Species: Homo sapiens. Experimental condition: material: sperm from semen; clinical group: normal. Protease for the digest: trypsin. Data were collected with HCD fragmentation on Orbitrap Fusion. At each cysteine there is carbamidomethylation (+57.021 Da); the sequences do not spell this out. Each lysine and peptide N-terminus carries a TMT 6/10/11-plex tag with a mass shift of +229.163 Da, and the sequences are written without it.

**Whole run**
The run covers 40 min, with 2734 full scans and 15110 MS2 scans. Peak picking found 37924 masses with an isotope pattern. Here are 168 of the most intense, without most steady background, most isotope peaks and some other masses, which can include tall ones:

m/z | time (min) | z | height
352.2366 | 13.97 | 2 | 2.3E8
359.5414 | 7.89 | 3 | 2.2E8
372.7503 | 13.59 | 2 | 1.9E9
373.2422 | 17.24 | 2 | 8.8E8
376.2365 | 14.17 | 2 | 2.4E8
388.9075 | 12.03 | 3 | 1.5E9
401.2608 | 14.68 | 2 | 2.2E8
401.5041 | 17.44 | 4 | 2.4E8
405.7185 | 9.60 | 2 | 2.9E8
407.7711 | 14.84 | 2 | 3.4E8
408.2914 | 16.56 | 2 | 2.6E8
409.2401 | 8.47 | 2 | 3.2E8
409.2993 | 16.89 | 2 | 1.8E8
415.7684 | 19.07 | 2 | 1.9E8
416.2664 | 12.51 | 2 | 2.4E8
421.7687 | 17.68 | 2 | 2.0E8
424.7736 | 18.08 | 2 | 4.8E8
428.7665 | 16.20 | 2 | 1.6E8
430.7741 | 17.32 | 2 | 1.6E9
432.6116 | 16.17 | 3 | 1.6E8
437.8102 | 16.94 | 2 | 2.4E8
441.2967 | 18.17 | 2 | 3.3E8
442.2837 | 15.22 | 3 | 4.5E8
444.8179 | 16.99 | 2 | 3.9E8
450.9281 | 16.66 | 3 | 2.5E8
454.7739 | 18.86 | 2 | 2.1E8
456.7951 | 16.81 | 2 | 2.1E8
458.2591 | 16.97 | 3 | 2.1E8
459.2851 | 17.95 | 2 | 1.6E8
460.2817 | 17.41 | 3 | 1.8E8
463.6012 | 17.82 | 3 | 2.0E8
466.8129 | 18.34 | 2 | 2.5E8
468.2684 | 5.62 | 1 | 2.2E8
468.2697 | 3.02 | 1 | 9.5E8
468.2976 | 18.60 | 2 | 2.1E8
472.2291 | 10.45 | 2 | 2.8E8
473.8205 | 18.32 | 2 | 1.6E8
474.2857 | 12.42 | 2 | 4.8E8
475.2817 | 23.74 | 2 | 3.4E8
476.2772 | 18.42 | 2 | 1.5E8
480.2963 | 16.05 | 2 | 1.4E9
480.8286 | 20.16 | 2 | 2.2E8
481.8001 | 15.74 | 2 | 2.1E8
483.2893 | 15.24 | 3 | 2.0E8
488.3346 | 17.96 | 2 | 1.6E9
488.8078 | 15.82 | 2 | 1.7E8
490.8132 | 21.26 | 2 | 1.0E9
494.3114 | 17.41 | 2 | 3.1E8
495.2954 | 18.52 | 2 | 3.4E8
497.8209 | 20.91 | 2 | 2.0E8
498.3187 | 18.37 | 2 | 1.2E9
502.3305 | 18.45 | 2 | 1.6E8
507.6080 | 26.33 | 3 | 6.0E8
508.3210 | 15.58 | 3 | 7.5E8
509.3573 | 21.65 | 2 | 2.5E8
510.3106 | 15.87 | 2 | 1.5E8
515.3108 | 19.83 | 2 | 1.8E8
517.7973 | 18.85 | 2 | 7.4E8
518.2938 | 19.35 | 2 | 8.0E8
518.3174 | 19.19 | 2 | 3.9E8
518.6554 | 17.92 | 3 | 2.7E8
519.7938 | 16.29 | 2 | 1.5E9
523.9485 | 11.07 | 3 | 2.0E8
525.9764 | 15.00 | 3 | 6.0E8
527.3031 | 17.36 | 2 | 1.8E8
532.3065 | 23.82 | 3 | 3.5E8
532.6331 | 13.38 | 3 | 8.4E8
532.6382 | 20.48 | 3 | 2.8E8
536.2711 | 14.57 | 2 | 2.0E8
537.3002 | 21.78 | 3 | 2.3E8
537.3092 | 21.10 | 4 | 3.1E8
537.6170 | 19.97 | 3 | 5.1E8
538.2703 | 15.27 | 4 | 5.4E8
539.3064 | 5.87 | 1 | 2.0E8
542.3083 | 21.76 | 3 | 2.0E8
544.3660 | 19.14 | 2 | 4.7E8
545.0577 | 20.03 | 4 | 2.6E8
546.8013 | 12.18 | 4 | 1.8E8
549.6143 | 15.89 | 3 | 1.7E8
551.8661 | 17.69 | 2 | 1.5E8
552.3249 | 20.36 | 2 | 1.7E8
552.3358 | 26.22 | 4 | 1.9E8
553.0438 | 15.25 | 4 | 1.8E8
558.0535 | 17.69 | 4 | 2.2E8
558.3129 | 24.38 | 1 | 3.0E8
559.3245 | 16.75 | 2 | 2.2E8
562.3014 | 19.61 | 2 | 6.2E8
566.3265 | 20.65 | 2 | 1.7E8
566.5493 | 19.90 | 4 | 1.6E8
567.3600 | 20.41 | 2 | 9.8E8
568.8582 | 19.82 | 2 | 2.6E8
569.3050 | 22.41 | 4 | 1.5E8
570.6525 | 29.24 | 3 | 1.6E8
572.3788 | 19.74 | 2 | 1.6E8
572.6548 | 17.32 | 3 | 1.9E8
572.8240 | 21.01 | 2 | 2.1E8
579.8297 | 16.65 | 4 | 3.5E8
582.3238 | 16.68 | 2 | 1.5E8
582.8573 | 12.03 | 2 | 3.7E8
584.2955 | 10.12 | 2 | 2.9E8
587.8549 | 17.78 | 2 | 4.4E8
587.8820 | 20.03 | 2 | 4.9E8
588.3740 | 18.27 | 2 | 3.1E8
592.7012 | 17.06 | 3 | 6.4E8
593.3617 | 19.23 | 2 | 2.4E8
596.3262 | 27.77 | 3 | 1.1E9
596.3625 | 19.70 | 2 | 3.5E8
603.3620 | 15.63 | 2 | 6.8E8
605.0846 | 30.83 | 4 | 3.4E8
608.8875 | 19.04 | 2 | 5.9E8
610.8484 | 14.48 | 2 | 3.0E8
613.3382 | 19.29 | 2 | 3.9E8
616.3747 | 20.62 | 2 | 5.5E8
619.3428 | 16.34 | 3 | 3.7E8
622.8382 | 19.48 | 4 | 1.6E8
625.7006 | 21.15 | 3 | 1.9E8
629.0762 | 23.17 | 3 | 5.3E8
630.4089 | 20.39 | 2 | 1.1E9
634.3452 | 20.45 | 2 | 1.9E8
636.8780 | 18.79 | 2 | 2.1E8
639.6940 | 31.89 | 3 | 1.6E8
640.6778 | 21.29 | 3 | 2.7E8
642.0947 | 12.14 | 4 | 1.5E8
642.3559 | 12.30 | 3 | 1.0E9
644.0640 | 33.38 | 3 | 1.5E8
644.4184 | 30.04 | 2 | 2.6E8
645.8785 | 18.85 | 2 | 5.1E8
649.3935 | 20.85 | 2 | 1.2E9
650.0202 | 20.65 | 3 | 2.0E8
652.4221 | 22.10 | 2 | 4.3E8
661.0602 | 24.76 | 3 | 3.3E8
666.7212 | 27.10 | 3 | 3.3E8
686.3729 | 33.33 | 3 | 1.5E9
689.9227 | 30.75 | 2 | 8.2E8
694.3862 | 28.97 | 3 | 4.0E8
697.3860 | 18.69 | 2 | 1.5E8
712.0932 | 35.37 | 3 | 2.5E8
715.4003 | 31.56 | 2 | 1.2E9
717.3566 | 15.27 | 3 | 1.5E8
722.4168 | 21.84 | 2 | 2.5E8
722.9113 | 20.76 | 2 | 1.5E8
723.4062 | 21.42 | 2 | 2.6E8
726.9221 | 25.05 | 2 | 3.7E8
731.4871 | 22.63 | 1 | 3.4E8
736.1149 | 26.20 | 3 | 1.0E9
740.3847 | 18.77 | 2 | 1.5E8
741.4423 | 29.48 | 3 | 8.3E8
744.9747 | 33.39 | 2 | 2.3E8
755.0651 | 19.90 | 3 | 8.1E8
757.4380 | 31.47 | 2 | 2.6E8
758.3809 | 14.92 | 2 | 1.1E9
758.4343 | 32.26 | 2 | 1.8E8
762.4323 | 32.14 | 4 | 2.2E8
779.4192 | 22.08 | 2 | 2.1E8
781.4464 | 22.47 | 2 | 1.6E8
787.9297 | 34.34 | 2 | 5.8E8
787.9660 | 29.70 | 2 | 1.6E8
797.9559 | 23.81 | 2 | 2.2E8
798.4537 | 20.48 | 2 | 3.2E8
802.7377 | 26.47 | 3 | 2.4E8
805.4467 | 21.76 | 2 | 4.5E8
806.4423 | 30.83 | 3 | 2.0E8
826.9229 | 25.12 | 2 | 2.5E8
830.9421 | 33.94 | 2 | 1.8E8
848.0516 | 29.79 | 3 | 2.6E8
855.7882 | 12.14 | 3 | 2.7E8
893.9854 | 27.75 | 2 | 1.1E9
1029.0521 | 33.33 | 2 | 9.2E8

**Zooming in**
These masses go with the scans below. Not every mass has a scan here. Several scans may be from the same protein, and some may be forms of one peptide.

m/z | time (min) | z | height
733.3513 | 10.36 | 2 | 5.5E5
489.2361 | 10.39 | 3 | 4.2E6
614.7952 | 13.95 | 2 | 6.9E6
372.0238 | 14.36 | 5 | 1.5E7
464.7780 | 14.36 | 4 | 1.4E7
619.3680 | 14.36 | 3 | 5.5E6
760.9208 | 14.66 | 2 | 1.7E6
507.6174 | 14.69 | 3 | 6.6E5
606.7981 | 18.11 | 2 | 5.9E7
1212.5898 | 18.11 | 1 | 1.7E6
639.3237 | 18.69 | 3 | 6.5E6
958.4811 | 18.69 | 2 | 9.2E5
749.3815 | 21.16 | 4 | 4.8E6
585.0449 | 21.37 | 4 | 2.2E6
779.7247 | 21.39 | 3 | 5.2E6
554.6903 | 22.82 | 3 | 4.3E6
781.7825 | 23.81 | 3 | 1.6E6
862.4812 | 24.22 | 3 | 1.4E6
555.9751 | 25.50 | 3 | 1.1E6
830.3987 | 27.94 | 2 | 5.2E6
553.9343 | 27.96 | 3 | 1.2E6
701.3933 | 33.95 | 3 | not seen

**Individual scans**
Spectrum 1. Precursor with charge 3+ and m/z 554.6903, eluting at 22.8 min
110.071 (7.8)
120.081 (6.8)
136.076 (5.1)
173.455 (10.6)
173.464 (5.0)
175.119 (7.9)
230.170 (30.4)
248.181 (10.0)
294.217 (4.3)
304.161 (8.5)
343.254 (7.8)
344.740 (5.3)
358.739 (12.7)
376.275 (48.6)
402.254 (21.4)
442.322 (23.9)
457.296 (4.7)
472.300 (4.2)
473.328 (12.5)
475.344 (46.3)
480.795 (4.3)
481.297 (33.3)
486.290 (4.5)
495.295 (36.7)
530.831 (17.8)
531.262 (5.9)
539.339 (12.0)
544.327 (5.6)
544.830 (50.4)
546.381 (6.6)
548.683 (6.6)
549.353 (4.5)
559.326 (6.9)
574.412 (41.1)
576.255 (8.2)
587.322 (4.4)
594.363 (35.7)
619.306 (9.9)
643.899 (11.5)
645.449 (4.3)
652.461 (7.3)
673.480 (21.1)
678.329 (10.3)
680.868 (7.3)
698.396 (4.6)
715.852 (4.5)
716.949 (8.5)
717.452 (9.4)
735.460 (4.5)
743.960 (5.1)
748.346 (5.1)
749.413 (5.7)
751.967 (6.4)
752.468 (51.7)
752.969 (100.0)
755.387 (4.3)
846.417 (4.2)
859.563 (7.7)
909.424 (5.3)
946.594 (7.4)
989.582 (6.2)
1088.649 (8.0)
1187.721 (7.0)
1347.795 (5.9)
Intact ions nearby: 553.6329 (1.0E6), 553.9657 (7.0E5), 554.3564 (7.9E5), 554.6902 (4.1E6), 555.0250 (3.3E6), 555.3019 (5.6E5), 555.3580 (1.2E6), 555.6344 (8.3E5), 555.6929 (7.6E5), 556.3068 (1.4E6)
Peptide: KESWVVVK [firm]
Source protein: RUS family member 1 (RUSF1, Q96GQ5)
Interpreted peaks: 376.275 is y1 | 475.344 is y2 | 574.412 is y3 | 673.480 is y4 | 859.563 is y5 | 946.594 is y6 | 294.217 is b1++ | 358.739 is b2++ | 402.254 is b3++ | 989.582 is b4 | 495.295 is b4++ | 1088.649 is b5 | 544.830 is b5++ | 1187.721 is b6 | 594.363 is b6++ | 643.899 is b7++ | 486.290 is b4-H2O++ | 548.683 is p-H2O+++ | 230.170 is tag ion

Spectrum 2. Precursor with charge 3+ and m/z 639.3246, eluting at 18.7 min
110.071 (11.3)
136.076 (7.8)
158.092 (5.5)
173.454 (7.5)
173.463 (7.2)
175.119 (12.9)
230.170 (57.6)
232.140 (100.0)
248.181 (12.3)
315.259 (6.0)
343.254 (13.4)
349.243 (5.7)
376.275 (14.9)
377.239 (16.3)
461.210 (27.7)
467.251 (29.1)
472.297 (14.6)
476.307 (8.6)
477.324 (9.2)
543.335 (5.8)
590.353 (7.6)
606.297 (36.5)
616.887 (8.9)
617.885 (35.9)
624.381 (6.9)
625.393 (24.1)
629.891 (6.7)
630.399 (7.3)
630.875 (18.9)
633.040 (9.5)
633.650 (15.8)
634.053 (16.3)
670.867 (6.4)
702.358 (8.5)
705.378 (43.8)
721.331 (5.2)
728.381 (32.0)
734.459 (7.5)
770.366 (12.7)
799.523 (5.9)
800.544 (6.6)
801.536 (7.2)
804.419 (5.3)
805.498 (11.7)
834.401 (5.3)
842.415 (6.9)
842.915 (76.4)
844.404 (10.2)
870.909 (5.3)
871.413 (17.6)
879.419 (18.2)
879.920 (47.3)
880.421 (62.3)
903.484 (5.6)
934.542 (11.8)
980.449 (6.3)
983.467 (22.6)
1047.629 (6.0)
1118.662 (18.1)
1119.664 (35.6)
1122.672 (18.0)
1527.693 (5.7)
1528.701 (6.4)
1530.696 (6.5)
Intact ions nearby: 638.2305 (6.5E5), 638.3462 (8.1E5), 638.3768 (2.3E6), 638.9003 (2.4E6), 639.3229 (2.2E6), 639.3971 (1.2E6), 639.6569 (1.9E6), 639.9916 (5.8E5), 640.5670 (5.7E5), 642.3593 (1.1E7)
Peptide: FVNDYDKDNDGR [firm]
Source protein: Reticulocalbin-2 (RCN2, Q14257)
Interpreted peaks: 175.119 is y1 | 232.140 is y2 | 461.210 is y4 | 467.251 is y6++ | 606.297 is y8++ | 770.366 is y11++ | 377.239 is b1 | 476.307 is b2 | 590.353 is b3 | 705.378 is b4 | 983.467 is b6 | 670.867 is b7++ | 728.381 is b8++ | 842.915 is b10++ | 158.092 is y1-NH3 | 834.401 is b10-NH3++ | 349.243 is a1 | 633.650 is p-NH3+++ | 702.358 is internal-DKDN | 136.076 is imm. Y | 230.170 is tag ion

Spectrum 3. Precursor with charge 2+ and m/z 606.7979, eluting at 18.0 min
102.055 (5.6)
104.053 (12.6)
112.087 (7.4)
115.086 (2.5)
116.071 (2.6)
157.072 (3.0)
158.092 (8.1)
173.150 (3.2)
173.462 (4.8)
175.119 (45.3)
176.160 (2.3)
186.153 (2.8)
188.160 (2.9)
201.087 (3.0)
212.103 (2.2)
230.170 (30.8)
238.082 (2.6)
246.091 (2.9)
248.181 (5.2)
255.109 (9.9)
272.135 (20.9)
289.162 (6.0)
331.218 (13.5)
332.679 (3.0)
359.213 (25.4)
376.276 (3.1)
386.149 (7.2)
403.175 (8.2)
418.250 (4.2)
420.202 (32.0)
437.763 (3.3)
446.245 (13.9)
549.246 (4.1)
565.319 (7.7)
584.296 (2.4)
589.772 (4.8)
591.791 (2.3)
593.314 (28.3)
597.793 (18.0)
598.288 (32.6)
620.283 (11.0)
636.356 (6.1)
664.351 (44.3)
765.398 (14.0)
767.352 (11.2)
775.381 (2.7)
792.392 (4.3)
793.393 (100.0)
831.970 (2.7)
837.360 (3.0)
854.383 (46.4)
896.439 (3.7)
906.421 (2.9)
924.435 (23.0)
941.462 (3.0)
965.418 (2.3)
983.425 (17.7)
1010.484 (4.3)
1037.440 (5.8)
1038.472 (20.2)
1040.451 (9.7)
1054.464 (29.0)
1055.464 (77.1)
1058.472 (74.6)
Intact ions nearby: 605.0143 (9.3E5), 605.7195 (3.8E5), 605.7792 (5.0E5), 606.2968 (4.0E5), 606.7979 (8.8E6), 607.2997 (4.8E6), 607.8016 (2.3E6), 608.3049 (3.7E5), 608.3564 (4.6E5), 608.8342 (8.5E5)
Peptide: ESFAEMNR [firm]
Source protein: Cytochrome c oxidase subunit 4 isoform 1, mitochondrial (COX4I1, P13073)
Interpreted peaks: 175.119 is y1 | 289.162 is y2 | 420.202 is y3 | 549.246 is y4 | 620.283 is y5 | 767.352 is y6 | 854.383 is y7 | 359.213 is b1 | 446.245 is b2 | 593.314 is b3 | 664.351 is b4 | 793.393 is b5 | 924.435 is b6 | 1038.472 is b7 | 158.092 is y1-NH3 | 272.135 is y2-NH3 | 403.175 is y3-NH3 | 837.360 is y7-NH3 | 775.381 is b5-H2O | 906.421 is b6-H2O | 331.218 is a1 | 418.250 is a2 | 565.319 is a3 | 636.356 is a4 | 765.398 is a5 | 896.439 is a6 | 1010.484 is a7 | 597.793 is p-H2O++ | 598.288 is p-NH3++ | 201.087 is internal-AE | 246.091 is internal-MN | 102.055 is imm. E | 104.053 is imm. M | 112.087 is imm. R-NH3 | 230.170 is tag ion

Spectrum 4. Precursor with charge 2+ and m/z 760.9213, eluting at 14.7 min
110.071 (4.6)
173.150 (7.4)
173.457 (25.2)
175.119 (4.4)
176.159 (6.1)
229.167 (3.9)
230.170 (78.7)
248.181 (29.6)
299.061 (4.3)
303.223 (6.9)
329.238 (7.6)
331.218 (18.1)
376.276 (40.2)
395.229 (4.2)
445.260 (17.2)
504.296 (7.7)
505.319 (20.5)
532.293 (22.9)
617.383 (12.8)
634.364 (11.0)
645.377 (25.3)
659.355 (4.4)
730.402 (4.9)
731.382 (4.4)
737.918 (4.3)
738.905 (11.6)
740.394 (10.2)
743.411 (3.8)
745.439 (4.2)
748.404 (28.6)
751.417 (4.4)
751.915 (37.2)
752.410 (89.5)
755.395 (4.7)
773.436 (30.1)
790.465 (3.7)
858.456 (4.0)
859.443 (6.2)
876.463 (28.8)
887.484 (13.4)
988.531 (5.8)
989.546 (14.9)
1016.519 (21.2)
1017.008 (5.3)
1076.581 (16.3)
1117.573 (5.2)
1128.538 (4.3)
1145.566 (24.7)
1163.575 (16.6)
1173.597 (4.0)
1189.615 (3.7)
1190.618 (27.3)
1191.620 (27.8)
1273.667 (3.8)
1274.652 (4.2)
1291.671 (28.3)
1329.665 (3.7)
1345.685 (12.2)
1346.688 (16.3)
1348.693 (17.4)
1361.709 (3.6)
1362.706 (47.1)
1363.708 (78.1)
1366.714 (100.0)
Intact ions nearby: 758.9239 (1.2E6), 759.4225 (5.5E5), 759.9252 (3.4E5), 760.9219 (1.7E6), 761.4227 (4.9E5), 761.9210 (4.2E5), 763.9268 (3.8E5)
Peptide: TNSLQNEEK [firm]
Source protein: Sperm surface protein Sp17 (SPA17, Q15506)
Interpreted peaks: 376.276 is y1 | 505.319 is y2 | 634.364 is y3 | 748.404 is y4 | 876.463 is y5 | 989.546 is y6 | 1076.581 is y7 | 1190.618 is y8 | 331.218 is b1 | 445.260 is b2 | 532.293 is b3 | 645.377 is b4 | 773.436 is b5 | 887.484 is b6 | 1016.519 is b7 | 1145.566 is b8 | 731.382 is y4-NH3 | 858.456 is y5-H2O | 859.443 is y5-NH3 | 1173.597 is y8-NH3 | 1128.538 is b8-NH3 | 303.223 is a1 | 504.296 is a3 | 617.383 is a4 | 745.439 is a5 | 988.531 is a7 | 1117.573 is a8 | 751.915 is p-H2O++ | 752.410 is p-NH3++ | 230.170 is tag ion | 1191.620 is y8 isotope

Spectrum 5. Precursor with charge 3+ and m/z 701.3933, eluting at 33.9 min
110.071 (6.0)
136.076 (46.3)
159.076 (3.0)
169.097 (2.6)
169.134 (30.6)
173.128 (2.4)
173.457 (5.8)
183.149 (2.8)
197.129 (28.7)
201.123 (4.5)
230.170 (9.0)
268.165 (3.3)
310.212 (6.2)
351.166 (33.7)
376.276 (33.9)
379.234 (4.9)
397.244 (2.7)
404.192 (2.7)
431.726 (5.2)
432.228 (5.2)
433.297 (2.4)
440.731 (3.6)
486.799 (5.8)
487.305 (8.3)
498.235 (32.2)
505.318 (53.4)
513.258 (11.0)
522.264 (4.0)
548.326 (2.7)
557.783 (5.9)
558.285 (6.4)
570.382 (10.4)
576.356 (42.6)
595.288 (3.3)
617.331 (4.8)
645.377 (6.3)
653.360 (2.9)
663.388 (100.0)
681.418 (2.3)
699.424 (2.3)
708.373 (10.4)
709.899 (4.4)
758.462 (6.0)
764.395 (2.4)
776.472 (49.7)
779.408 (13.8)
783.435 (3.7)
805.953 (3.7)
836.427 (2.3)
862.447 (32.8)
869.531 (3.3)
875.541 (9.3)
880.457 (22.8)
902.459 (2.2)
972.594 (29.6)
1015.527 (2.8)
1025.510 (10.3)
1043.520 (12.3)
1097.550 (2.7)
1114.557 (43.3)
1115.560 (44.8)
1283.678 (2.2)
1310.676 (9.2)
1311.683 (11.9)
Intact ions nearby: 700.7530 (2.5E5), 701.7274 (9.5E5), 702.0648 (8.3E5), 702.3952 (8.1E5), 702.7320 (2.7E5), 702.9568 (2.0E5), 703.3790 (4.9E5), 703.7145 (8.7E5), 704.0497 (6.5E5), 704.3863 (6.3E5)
Peptide: unknown

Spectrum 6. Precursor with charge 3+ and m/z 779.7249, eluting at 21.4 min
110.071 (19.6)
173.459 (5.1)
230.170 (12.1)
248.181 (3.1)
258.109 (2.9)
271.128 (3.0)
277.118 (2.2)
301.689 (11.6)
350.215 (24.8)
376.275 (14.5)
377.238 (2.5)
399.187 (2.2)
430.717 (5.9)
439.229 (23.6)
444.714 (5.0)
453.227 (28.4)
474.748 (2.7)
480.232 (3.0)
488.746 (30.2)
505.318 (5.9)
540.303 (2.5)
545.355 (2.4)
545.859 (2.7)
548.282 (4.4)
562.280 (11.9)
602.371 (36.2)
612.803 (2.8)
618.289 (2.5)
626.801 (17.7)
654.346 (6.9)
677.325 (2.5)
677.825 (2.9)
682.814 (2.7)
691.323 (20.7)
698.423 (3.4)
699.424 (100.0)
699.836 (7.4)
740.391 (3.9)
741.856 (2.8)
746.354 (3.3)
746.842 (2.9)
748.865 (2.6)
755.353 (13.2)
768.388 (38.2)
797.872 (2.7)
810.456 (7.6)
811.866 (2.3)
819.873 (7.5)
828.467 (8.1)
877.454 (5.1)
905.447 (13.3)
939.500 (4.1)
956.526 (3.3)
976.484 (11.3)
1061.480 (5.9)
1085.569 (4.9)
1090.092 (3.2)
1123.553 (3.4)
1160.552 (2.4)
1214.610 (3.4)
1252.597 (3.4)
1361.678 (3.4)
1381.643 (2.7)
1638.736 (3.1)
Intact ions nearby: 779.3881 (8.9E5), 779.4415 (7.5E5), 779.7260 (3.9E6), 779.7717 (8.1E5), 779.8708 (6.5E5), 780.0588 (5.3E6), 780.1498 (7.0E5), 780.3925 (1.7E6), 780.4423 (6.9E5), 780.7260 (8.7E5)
Peptide: FYNNHAFEEQEPPEK [firm]
Source protein: Sperm surface protein Sp17 (SPA17, Q15506)
Interpreted peaks: 376.275 is y1 | 505.318 is y2 | 602.371 is y3 | 301.689 is y3++ | 699.424 is y4 | 350.215 is y4++ | 828.467 is y5 | 956.526 is y6 | 1085.569 is y7 | 1214.610 is y8 | 1361.678 is y9 | 377.238 is b1 | 540.303 is b2 | 654.346 is b3 | 768.388 is b4 | 905.447 is b5 | 453.227 is b5++ | 976.484 is b6 | 488.746 is b6++ | 1123.553 is b7 | 562.280 is b7++ | 1252.597 is b8 | 626.801 is b8++ | 1381.643 is b9 | 691.323 is b9++ | 755.353 is b10++ | 1638.736 is b11 | 819.873 is b11++ | 810.456 is y5-H2O | 939.500 is y6-NH3 | 444.714 is b5-NH3++ | 480.232 is b6-NH3++ | 618.289 is b8-NH3++ | 682.814 is b9-NH3++ | 746.354 is b10-H2O++ | 746.842 is b10-NH3++ | 740.391 is a4 | 877.454 is a5 | 258.109 is internal-EQ | 277.118 is internal-FE | 110.071 is imm. H | 230.170 is tag ion

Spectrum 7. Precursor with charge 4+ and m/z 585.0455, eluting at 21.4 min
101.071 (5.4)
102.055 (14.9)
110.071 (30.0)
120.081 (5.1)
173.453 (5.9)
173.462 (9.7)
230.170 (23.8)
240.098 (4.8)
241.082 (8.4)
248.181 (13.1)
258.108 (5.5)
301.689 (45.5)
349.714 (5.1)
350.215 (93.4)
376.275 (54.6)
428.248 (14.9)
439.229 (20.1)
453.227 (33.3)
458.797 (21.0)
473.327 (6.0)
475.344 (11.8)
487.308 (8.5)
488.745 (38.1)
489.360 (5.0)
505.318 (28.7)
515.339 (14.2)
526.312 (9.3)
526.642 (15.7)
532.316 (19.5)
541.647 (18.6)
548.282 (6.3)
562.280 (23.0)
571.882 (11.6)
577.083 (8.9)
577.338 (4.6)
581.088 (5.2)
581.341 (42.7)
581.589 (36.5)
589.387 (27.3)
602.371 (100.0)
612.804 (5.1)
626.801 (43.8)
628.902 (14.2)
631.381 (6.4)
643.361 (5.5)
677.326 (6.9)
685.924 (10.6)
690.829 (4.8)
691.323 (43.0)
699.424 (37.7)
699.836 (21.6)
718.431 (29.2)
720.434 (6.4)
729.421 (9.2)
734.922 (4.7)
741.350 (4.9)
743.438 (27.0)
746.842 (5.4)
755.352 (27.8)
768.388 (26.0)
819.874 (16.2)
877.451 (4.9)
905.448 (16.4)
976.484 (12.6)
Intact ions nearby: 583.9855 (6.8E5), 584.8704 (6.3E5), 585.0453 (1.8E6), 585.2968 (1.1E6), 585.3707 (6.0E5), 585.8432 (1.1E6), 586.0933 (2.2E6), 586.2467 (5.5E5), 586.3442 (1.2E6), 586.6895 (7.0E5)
Same neutral mass as scan 6, at another charge and at about the same time. The peaks in common include scan 6's b10++, b11++, y1, y2, y3, y3++, y4 and y4++.
Peptide: FYNNHAFEEQEPPEK [firm]
Source protein: Sperm surface protein Sp17 (SPA17, Q15506)
Interpreted peaks: 376.275 is y1 | 505.318 is y2 | 602.371 is y3 | 301.689 is y3++ | 699.424 is y4 | 350.215 is y4++ | 768.388 is b4 | 905.448 is b5 | 453.227 is b5++ | 976.484 is b6 | 488.745 is b6++ | 562.280 is b7++ | 626.801 is b8++ | 691.323 is b9++ | 755.352 is b10++ | 819.874 is b11++ | 487.308 is y2-H2O | 746.842 is b10-NH3++ | 877.451 is a5 | 240.098 is internal-EQ-H2O | 258.108 is internal-EQ | 101.071 is imm. Q | 102.055 is imm. E | 110.071 is imm. H | 120.081 is imm. F | 230.170 is tag ion

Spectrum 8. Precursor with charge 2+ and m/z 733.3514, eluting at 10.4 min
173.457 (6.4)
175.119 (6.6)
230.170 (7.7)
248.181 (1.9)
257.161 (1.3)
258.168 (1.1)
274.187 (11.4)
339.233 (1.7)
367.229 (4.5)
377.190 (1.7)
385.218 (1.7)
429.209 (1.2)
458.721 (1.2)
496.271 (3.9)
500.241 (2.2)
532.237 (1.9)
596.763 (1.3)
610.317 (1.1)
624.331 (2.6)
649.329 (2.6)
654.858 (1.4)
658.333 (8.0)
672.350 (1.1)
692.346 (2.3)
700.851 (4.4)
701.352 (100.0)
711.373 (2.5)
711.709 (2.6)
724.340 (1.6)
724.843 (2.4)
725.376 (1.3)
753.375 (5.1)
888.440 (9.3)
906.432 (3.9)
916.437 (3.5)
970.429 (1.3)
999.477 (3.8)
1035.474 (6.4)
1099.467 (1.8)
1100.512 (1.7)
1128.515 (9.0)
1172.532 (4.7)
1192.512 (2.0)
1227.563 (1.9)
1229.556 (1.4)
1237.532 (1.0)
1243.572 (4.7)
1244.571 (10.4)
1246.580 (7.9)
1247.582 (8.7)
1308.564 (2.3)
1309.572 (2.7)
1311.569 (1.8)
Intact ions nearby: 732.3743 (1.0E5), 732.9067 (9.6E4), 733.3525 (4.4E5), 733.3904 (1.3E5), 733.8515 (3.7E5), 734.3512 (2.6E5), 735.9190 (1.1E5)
Peptide: HEQEYM[Oxidation]EVR [firm]
Source protein: Transmembrane emp24 domain-containing protein 2 (TMED2, Q15363)
Interpreted peaks: 175.119 is y1 | 274.187 is y2 | 970.429 is y7 | 1099.467 is y8 | 367.229 is b1 | 496.271 is b2 | 624.331 is b3 | 753.375 is b4 | 377.190 is b4++ | 916.437 is b5 | 458.721 is b5++ | 532.237 is b6++ | 1192.512 is b7 | 596.763 is b7++ | 257.161 is y2-NH3 | 385.218 is y3-H2O | 649.329 is y5-CH4SO | 906.432 is y7-CH4SO | 1035.474 is y8-CH4SO | 999.477 is b6-CH4SO | 1128.515 is b7-CH4SO | 339.233 is a1 | 725.376 is a4 | 888.440 is a5 | 701.352 is p-CH4SO++ | 724.340 is p-H2O++ | 724.843 is p-NH3++ | 230.170 is tag ion

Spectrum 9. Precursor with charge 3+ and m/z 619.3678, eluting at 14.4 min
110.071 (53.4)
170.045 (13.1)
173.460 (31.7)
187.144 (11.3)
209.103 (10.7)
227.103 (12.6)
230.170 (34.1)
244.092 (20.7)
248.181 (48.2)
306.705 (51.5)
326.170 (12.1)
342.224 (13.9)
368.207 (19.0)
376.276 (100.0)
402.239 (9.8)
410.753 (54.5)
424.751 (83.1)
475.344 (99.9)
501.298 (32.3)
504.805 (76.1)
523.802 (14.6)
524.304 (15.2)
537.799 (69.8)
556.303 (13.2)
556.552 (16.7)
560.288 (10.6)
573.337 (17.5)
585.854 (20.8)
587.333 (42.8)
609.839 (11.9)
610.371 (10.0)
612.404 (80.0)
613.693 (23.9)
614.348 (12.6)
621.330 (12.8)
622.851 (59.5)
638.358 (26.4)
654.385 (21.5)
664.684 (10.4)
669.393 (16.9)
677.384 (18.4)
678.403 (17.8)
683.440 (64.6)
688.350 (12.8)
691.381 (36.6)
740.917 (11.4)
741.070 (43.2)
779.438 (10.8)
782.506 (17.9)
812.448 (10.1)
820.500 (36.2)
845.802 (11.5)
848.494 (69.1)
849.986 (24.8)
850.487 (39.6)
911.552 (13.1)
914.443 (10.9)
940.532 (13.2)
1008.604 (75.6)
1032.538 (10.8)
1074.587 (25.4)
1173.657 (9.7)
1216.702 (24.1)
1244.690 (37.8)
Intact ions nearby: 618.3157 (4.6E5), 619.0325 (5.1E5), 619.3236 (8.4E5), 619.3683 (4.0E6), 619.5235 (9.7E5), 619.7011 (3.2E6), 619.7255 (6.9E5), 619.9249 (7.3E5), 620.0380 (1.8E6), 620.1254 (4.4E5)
Peptide: RDHPLPEVAHVK [firm]
Source protein: Cytochrome c oxidase subunit 4 isoform 1, mitochondrial (COX4I1, P13073)
Interpreted peaks: 376.276 is y1 | 475.344 is y2 | 612.404 is y3 | 306.705 is y3++ | 683.440 is y4 | 342.224 is y4++ | 782.506 is y5 | 911.552 is y6 | 1008.604 is y7 | 504.805 is y7++ | 678.403 is y10++ | 501.298 is b2 | 638.358 is b3 | 368.207 is b4++ | 848.494 is b5 | 424.751 is b5++ | 1074.587 is b7 | 537.799 is b7++ | 1173.657 is b8 | 587.333 is b8++ | 1244.690 is b9 | 622.851 is b9++ | 691.381 is b10++ | 740.917 is b11++ | 669.393 is y10-H2O++ | 621.330 is b3-NH3 | 820.500 is a5 | 1216.702 is a9 | 613.693 is p-NH3+++ | 209.103 is internal-AH | 227.103 is internal-PE | 326.170 is internal-PEV | 110.071 is imm. H | 230.170 is tag ion

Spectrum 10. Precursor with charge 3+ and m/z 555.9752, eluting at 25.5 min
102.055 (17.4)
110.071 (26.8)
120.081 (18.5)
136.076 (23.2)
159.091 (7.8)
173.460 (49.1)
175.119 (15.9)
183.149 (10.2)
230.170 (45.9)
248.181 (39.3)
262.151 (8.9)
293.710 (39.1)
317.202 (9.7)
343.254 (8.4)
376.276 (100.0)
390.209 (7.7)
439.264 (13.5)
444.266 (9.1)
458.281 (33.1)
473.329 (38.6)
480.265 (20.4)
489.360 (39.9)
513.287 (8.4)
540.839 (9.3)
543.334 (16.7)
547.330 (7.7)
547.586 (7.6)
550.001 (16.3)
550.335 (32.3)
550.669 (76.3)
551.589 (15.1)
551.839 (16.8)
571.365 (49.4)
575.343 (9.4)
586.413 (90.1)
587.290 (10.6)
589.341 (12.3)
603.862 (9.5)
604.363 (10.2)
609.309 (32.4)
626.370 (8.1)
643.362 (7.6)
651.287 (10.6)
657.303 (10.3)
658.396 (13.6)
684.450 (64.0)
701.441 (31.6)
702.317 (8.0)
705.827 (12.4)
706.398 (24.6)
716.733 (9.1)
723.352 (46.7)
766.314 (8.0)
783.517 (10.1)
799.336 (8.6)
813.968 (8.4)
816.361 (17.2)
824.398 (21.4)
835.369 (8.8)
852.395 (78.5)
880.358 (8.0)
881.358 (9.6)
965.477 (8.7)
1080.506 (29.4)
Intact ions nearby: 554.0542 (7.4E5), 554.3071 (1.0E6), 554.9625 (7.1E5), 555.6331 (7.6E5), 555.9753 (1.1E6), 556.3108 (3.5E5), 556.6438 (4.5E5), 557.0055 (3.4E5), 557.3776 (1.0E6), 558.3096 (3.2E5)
Peptide: SYENELDPLK [firm]
Source protein: DNA repair protein RAD50 (RAD50, Q92878)
Interpreted peaks: 376.276 is y1 | 489.360 is y2 | 586.413 is y3 | 293.710 is y3++ | 701.441 is y4 | 317.202 is b1 | 480.265 is b2 | 609.309 is b3 | 723.352 is b4 | 852.395 is b5 | 965.477 is b6 | 1080.506 is b7 | 835.369 is b5-NH3 | 824.398 is a5 | 102.055 is imm. E | 136.076 is imm. Y | 230.170 is tag ion

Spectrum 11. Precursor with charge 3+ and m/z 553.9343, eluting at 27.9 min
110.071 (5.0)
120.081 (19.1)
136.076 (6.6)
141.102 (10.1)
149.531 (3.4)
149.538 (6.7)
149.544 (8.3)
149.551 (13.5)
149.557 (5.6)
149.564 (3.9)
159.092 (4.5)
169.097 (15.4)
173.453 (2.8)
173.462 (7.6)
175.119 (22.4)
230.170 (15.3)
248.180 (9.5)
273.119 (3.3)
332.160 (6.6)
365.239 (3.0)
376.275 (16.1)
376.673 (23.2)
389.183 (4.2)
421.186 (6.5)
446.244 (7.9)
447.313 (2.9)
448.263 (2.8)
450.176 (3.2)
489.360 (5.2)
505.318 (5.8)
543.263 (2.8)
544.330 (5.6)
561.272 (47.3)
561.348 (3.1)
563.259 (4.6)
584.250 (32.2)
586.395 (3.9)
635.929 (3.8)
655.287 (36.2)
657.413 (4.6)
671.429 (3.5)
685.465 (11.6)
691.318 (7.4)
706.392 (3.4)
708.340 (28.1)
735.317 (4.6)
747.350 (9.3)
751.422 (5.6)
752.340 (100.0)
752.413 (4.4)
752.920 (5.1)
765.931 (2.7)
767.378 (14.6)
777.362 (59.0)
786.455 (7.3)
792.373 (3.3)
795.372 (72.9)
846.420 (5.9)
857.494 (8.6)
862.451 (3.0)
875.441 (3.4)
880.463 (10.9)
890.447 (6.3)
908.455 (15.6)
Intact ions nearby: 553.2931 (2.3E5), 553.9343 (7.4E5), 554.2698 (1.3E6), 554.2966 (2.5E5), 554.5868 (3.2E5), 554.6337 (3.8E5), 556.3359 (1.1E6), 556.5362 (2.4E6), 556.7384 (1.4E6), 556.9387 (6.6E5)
Peptide: SEDFSLPAYMDR [firm]
Source protein: Cytochrome c oxidase subunit 4 isoform 1, mitochondrial (COX4I1, P13073)
Interpreted peaks: 175.119 is y1 | 421.186 is y3 | 584.250 is y4 | 655.287 is y5 | 752.340 is y6 | 376.673 is y6++ | 446.244 is b2 | 561.272 is b3 | 708.340 is b4 | 795.372 is b5 | 908.455 is b6 | 273.119 is y2-NH3 | 735.317 is y6-NH3 | 543.263 is b3-H2O | 777.362 is b5-H2O | 890.447 is b6-H2O | 767.378 is a5 | 880.463 is a6 | 141.102 is internal-PA-CO | 169.097 is internal-PA | 332.160 is internal-PAY | 120.081 is imm. F | 136.076 is imm. Y | 230.170 is tag ion

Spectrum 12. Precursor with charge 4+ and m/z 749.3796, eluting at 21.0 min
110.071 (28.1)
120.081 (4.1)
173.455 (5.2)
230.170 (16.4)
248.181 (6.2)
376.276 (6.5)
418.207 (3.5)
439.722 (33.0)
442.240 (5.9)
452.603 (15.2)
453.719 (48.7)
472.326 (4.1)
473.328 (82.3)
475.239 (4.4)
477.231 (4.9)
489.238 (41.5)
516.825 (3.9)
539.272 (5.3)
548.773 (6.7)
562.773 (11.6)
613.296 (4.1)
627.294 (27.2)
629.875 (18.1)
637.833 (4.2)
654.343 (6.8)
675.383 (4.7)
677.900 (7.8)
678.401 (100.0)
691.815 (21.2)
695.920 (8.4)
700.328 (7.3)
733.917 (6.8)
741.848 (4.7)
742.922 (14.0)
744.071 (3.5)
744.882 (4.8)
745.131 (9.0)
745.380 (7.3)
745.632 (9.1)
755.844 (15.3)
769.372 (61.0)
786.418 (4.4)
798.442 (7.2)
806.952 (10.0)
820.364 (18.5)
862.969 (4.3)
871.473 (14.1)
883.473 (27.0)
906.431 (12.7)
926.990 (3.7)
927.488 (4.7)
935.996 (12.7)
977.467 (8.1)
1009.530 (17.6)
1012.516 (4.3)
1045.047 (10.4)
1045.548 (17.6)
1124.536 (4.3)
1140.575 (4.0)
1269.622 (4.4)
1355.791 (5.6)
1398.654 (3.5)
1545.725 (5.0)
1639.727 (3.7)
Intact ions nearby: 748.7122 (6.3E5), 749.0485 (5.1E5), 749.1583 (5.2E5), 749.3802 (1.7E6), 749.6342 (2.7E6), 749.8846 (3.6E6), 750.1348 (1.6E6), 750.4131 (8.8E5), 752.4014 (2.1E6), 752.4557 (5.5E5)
Peptide: FYNN[Deamidated]HAFEEQEPPEKSDPK [good]
Source protein: Sperm surface protein Sp17 (SPA17, Q15506)
Interpreted peaks: 376.276 is y1 | 473.328 is y2 | 675.383 is y4 | 516.825 is y5++ | 629.875 is y7++ | 1355.791 is y8 | 678.401 is y8++ | 452.603 is y8+++ | 742.922 is y9++ | 806.952 is y10++ | 871.473 is y11++ | 935.996 is y12++ | 1009.530 is y13++ | 1045.047 is y14++ | 654.343 is b3 | 769.372 is b4 | 906.431 is b5 | 453.719 is b5++ | 977.467 is b6 | 489.238 is b6++ | 1124.536 is b7 | 562.773 is b7++ | 627.294 is b8++ | 691.815 is b9++ | 755.844 is b10++ | 1639.727 is b11 | 820.364 is b11++ | 733.917 is y9-H2O++ | 798.442 is y10-NH3++ | 926.990 is y12-H2O++ | 927.488 is y12-NH3++ | 744.882 is p-H2O++++ | 745.131 is p-NH3++++ | 786.418 is internal-PEKSD | 883.473 is internal-PPEKSD | 110.071 is imm. H | 120.081 is imm. F | 230.170 is tag ion | 745.380 is p-NH3++++ isotope | 745.632 is p-NH3++++ 2nd isotope | 1045.548 is y14++ isotope

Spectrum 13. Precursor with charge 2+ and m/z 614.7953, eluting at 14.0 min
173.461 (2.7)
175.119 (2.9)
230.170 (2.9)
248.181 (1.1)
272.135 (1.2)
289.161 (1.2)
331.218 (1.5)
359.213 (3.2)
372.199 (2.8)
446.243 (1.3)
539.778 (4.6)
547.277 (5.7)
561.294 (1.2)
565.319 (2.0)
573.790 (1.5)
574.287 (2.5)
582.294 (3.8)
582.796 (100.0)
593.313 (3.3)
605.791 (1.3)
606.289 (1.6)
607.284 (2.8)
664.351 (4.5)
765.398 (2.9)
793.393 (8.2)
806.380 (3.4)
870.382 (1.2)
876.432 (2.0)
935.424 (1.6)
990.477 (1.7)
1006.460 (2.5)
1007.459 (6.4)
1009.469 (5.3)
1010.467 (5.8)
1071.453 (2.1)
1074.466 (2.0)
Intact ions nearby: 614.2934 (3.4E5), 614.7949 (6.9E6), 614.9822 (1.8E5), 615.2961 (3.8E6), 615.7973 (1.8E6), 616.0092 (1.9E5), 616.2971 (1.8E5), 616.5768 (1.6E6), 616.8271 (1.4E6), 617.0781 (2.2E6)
Against scan 3, this peptide measures about 15.99 Da heavier. Recurring here: scan 3's b1, b2, b3, b4, b5, y1 and y2. Moved by the same mass: scan 3's y7 to 870.382.
Peptide: ESFAEM[Oxidation]NR [firm]
Source protein: Cytochrome c oxidase subunit 4 isoform 1, mitochondrial (COX4I1, P13073)
Interpreted peaks: 175.119 is y1 | 289.161 is y2 | 870.382 is y7 | 359.213 is b1 | 446.243 is b2 | 593.313 is b3 | 664.351 is b4 | 793.393 is b5 | 272.135 is y2-NH3 | 372.199 is y3-CH4SO | 806.380 is y7-CH4SO | 876.432 is b6-CH4SO | 990.477 is b7-CH4SO | 331.218 is a1 | 565.319 is a3 | 765.398 is a5 | 582.796 is p-CH4SO++ | 605.791 is p-H2O++ | 230.170 is tag ion | 606.289 is p-H2O++ isotope

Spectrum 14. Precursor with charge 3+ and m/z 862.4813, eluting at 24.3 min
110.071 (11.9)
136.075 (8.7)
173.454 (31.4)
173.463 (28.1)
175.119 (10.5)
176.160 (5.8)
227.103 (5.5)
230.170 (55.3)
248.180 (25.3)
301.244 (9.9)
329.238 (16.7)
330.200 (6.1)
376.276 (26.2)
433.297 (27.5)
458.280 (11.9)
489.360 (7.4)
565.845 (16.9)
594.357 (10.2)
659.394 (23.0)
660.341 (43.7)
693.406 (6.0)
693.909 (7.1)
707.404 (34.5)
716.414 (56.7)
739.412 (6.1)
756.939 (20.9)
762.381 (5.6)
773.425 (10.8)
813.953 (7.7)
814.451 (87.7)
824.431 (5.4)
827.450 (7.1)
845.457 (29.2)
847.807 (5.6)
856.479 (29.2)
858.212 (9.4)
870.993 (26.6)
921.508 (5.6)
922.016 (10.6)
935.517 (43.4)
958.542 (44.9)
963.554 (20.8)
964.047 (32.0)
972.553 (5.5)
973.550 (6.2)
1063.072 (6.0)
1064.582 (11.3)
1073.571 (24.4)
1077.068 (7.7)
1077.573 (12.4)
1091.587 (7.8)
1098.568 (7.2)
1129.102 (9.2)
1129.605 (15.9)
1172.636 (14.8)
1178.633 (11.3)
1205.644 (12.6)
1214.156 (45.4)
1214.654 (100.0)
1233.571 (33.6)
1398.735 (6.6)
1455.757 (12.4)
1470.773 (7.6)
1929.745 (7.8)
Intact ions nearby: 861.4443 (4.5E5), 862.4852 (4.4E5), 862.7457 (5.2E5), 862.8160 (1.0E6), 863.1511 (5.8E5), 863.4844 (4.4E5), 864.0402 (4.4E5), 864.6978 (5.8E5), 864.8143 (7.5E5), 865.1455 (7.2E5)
Peptide: VESDLKGPEVDIEGPEGK [firm]
Source protein: Neuroblast differentiation-associated protein AHNAK (AHNAK, Q09666)
Interpreted peaks: 376.276 is y1 | 433.297 is y2 | 659.394 is y4 | 330.200 is y4++ | 716.414 is y5 | 845.457 is y6 | 958.542 is y7 | 1073.571 is y8 | 1172.636 is y9 | 1398.735 is y11 | 1455.757 is y12 | 963.554 is y14++ | 1064.582 is y16++ | 1129.102 is y17++ | 329.238 is b1 | 458.280 is b2 | 660.341 is b4 | 773.425 is b5 | 565.845 is b6++ | 594.357 is b7++ | 707.404 is b9++ | 756.939 is b10++ | 814.451 is b11++ | 870.993 is b12++ | 935.517 is b13++ | 1077.068 is b16++ | 827.450 is y6-H2O | 301.244 is a1 | 856.479 is p-H2O+++ | 227.103 is internal-PE | 230.170 is tag ion | 964.047 is y14++ isotope | 1077.573 is b16++ isotope | 1129.605 is y17++ isotope

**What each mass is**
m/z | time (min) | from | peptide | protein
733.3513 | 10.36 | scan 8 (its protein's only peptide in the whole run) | HEQEYM[Oxidation]EVR | TMED2 (rests on one peptide)
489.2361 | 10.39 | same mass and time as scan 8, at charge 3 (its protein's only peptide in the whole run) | HEQEYM[Oxidation]EVR | TMED2 (rests on one peptide)
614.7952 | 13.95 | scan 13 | ESFAEM[Oxidation]NR | COX4I1
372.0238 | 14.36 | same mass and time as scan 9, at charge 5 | RDHPLPEVAHVK | COX4I1
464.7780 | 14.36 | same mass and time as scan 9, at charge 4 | RDHPLPEVAHVK | COX4I1
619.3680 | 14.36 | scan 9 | RDHPLPEVAHVK | COX4I1
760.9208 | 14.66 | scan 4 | TNSLQNEEK | SPA17
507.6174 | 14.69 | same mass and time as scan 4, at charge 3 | TNSLQNEEK | SPA17
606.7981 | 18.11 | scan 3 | ESFAEMNR | COX4I1
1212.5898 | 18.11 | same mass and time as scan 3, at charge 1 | ESFAEMNR | COX4I1
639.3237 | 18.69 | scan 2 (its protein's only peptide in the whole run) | FVNDYDKDNDGR | RCN2 (rests on one peptide)
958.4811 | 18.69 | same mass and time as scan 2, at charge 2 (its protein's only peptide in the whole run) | FVNDYDKDNDGR | RCN2 (rests on one peptide)
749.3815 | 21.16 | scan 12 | FYNN[Deamidated]HAFEEQEPPEKSDPK | SPA17
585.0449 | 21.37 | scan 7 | FYNNHAFEEQEPPEK | SPA17
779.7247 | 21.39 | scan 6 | FYNNHAFEEQEPPEK | SPA17
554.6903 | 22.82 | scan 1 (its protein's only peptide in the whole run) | KESWVVVK | RUSF1 (rests on one peptide)
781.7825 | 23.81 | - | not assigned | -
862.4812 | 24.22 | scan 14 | VESDLKGPEVDIEGPEGK | AHNAK
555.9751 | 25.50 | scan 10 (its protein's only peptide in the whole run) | SYENELDPLK | RAD50 (rests on one peptide)
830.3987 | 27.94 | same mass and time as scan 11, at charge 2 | SEDFSLPAYMDR | COX4I1
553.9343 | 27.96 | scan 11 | SEDFSLPAYMDR | COX4I1
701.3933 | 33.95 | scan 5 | not assigned | -

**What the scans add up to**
- Scans 3, 9, 11 and 13: 3 peptides of Cytochrome c oxidase subunit 4 isoform 1, mitochondrial (COX4I1, P13073). These scans cover residues 30-53 and 88-95 of its 169 residues.
- Scans 4, 6, 7 and 12: 3 peptides of Sperm surface protein Sp17 (SPA17, Q15506). These scans cover residues 68-86 and 139-147 of its 151 residues.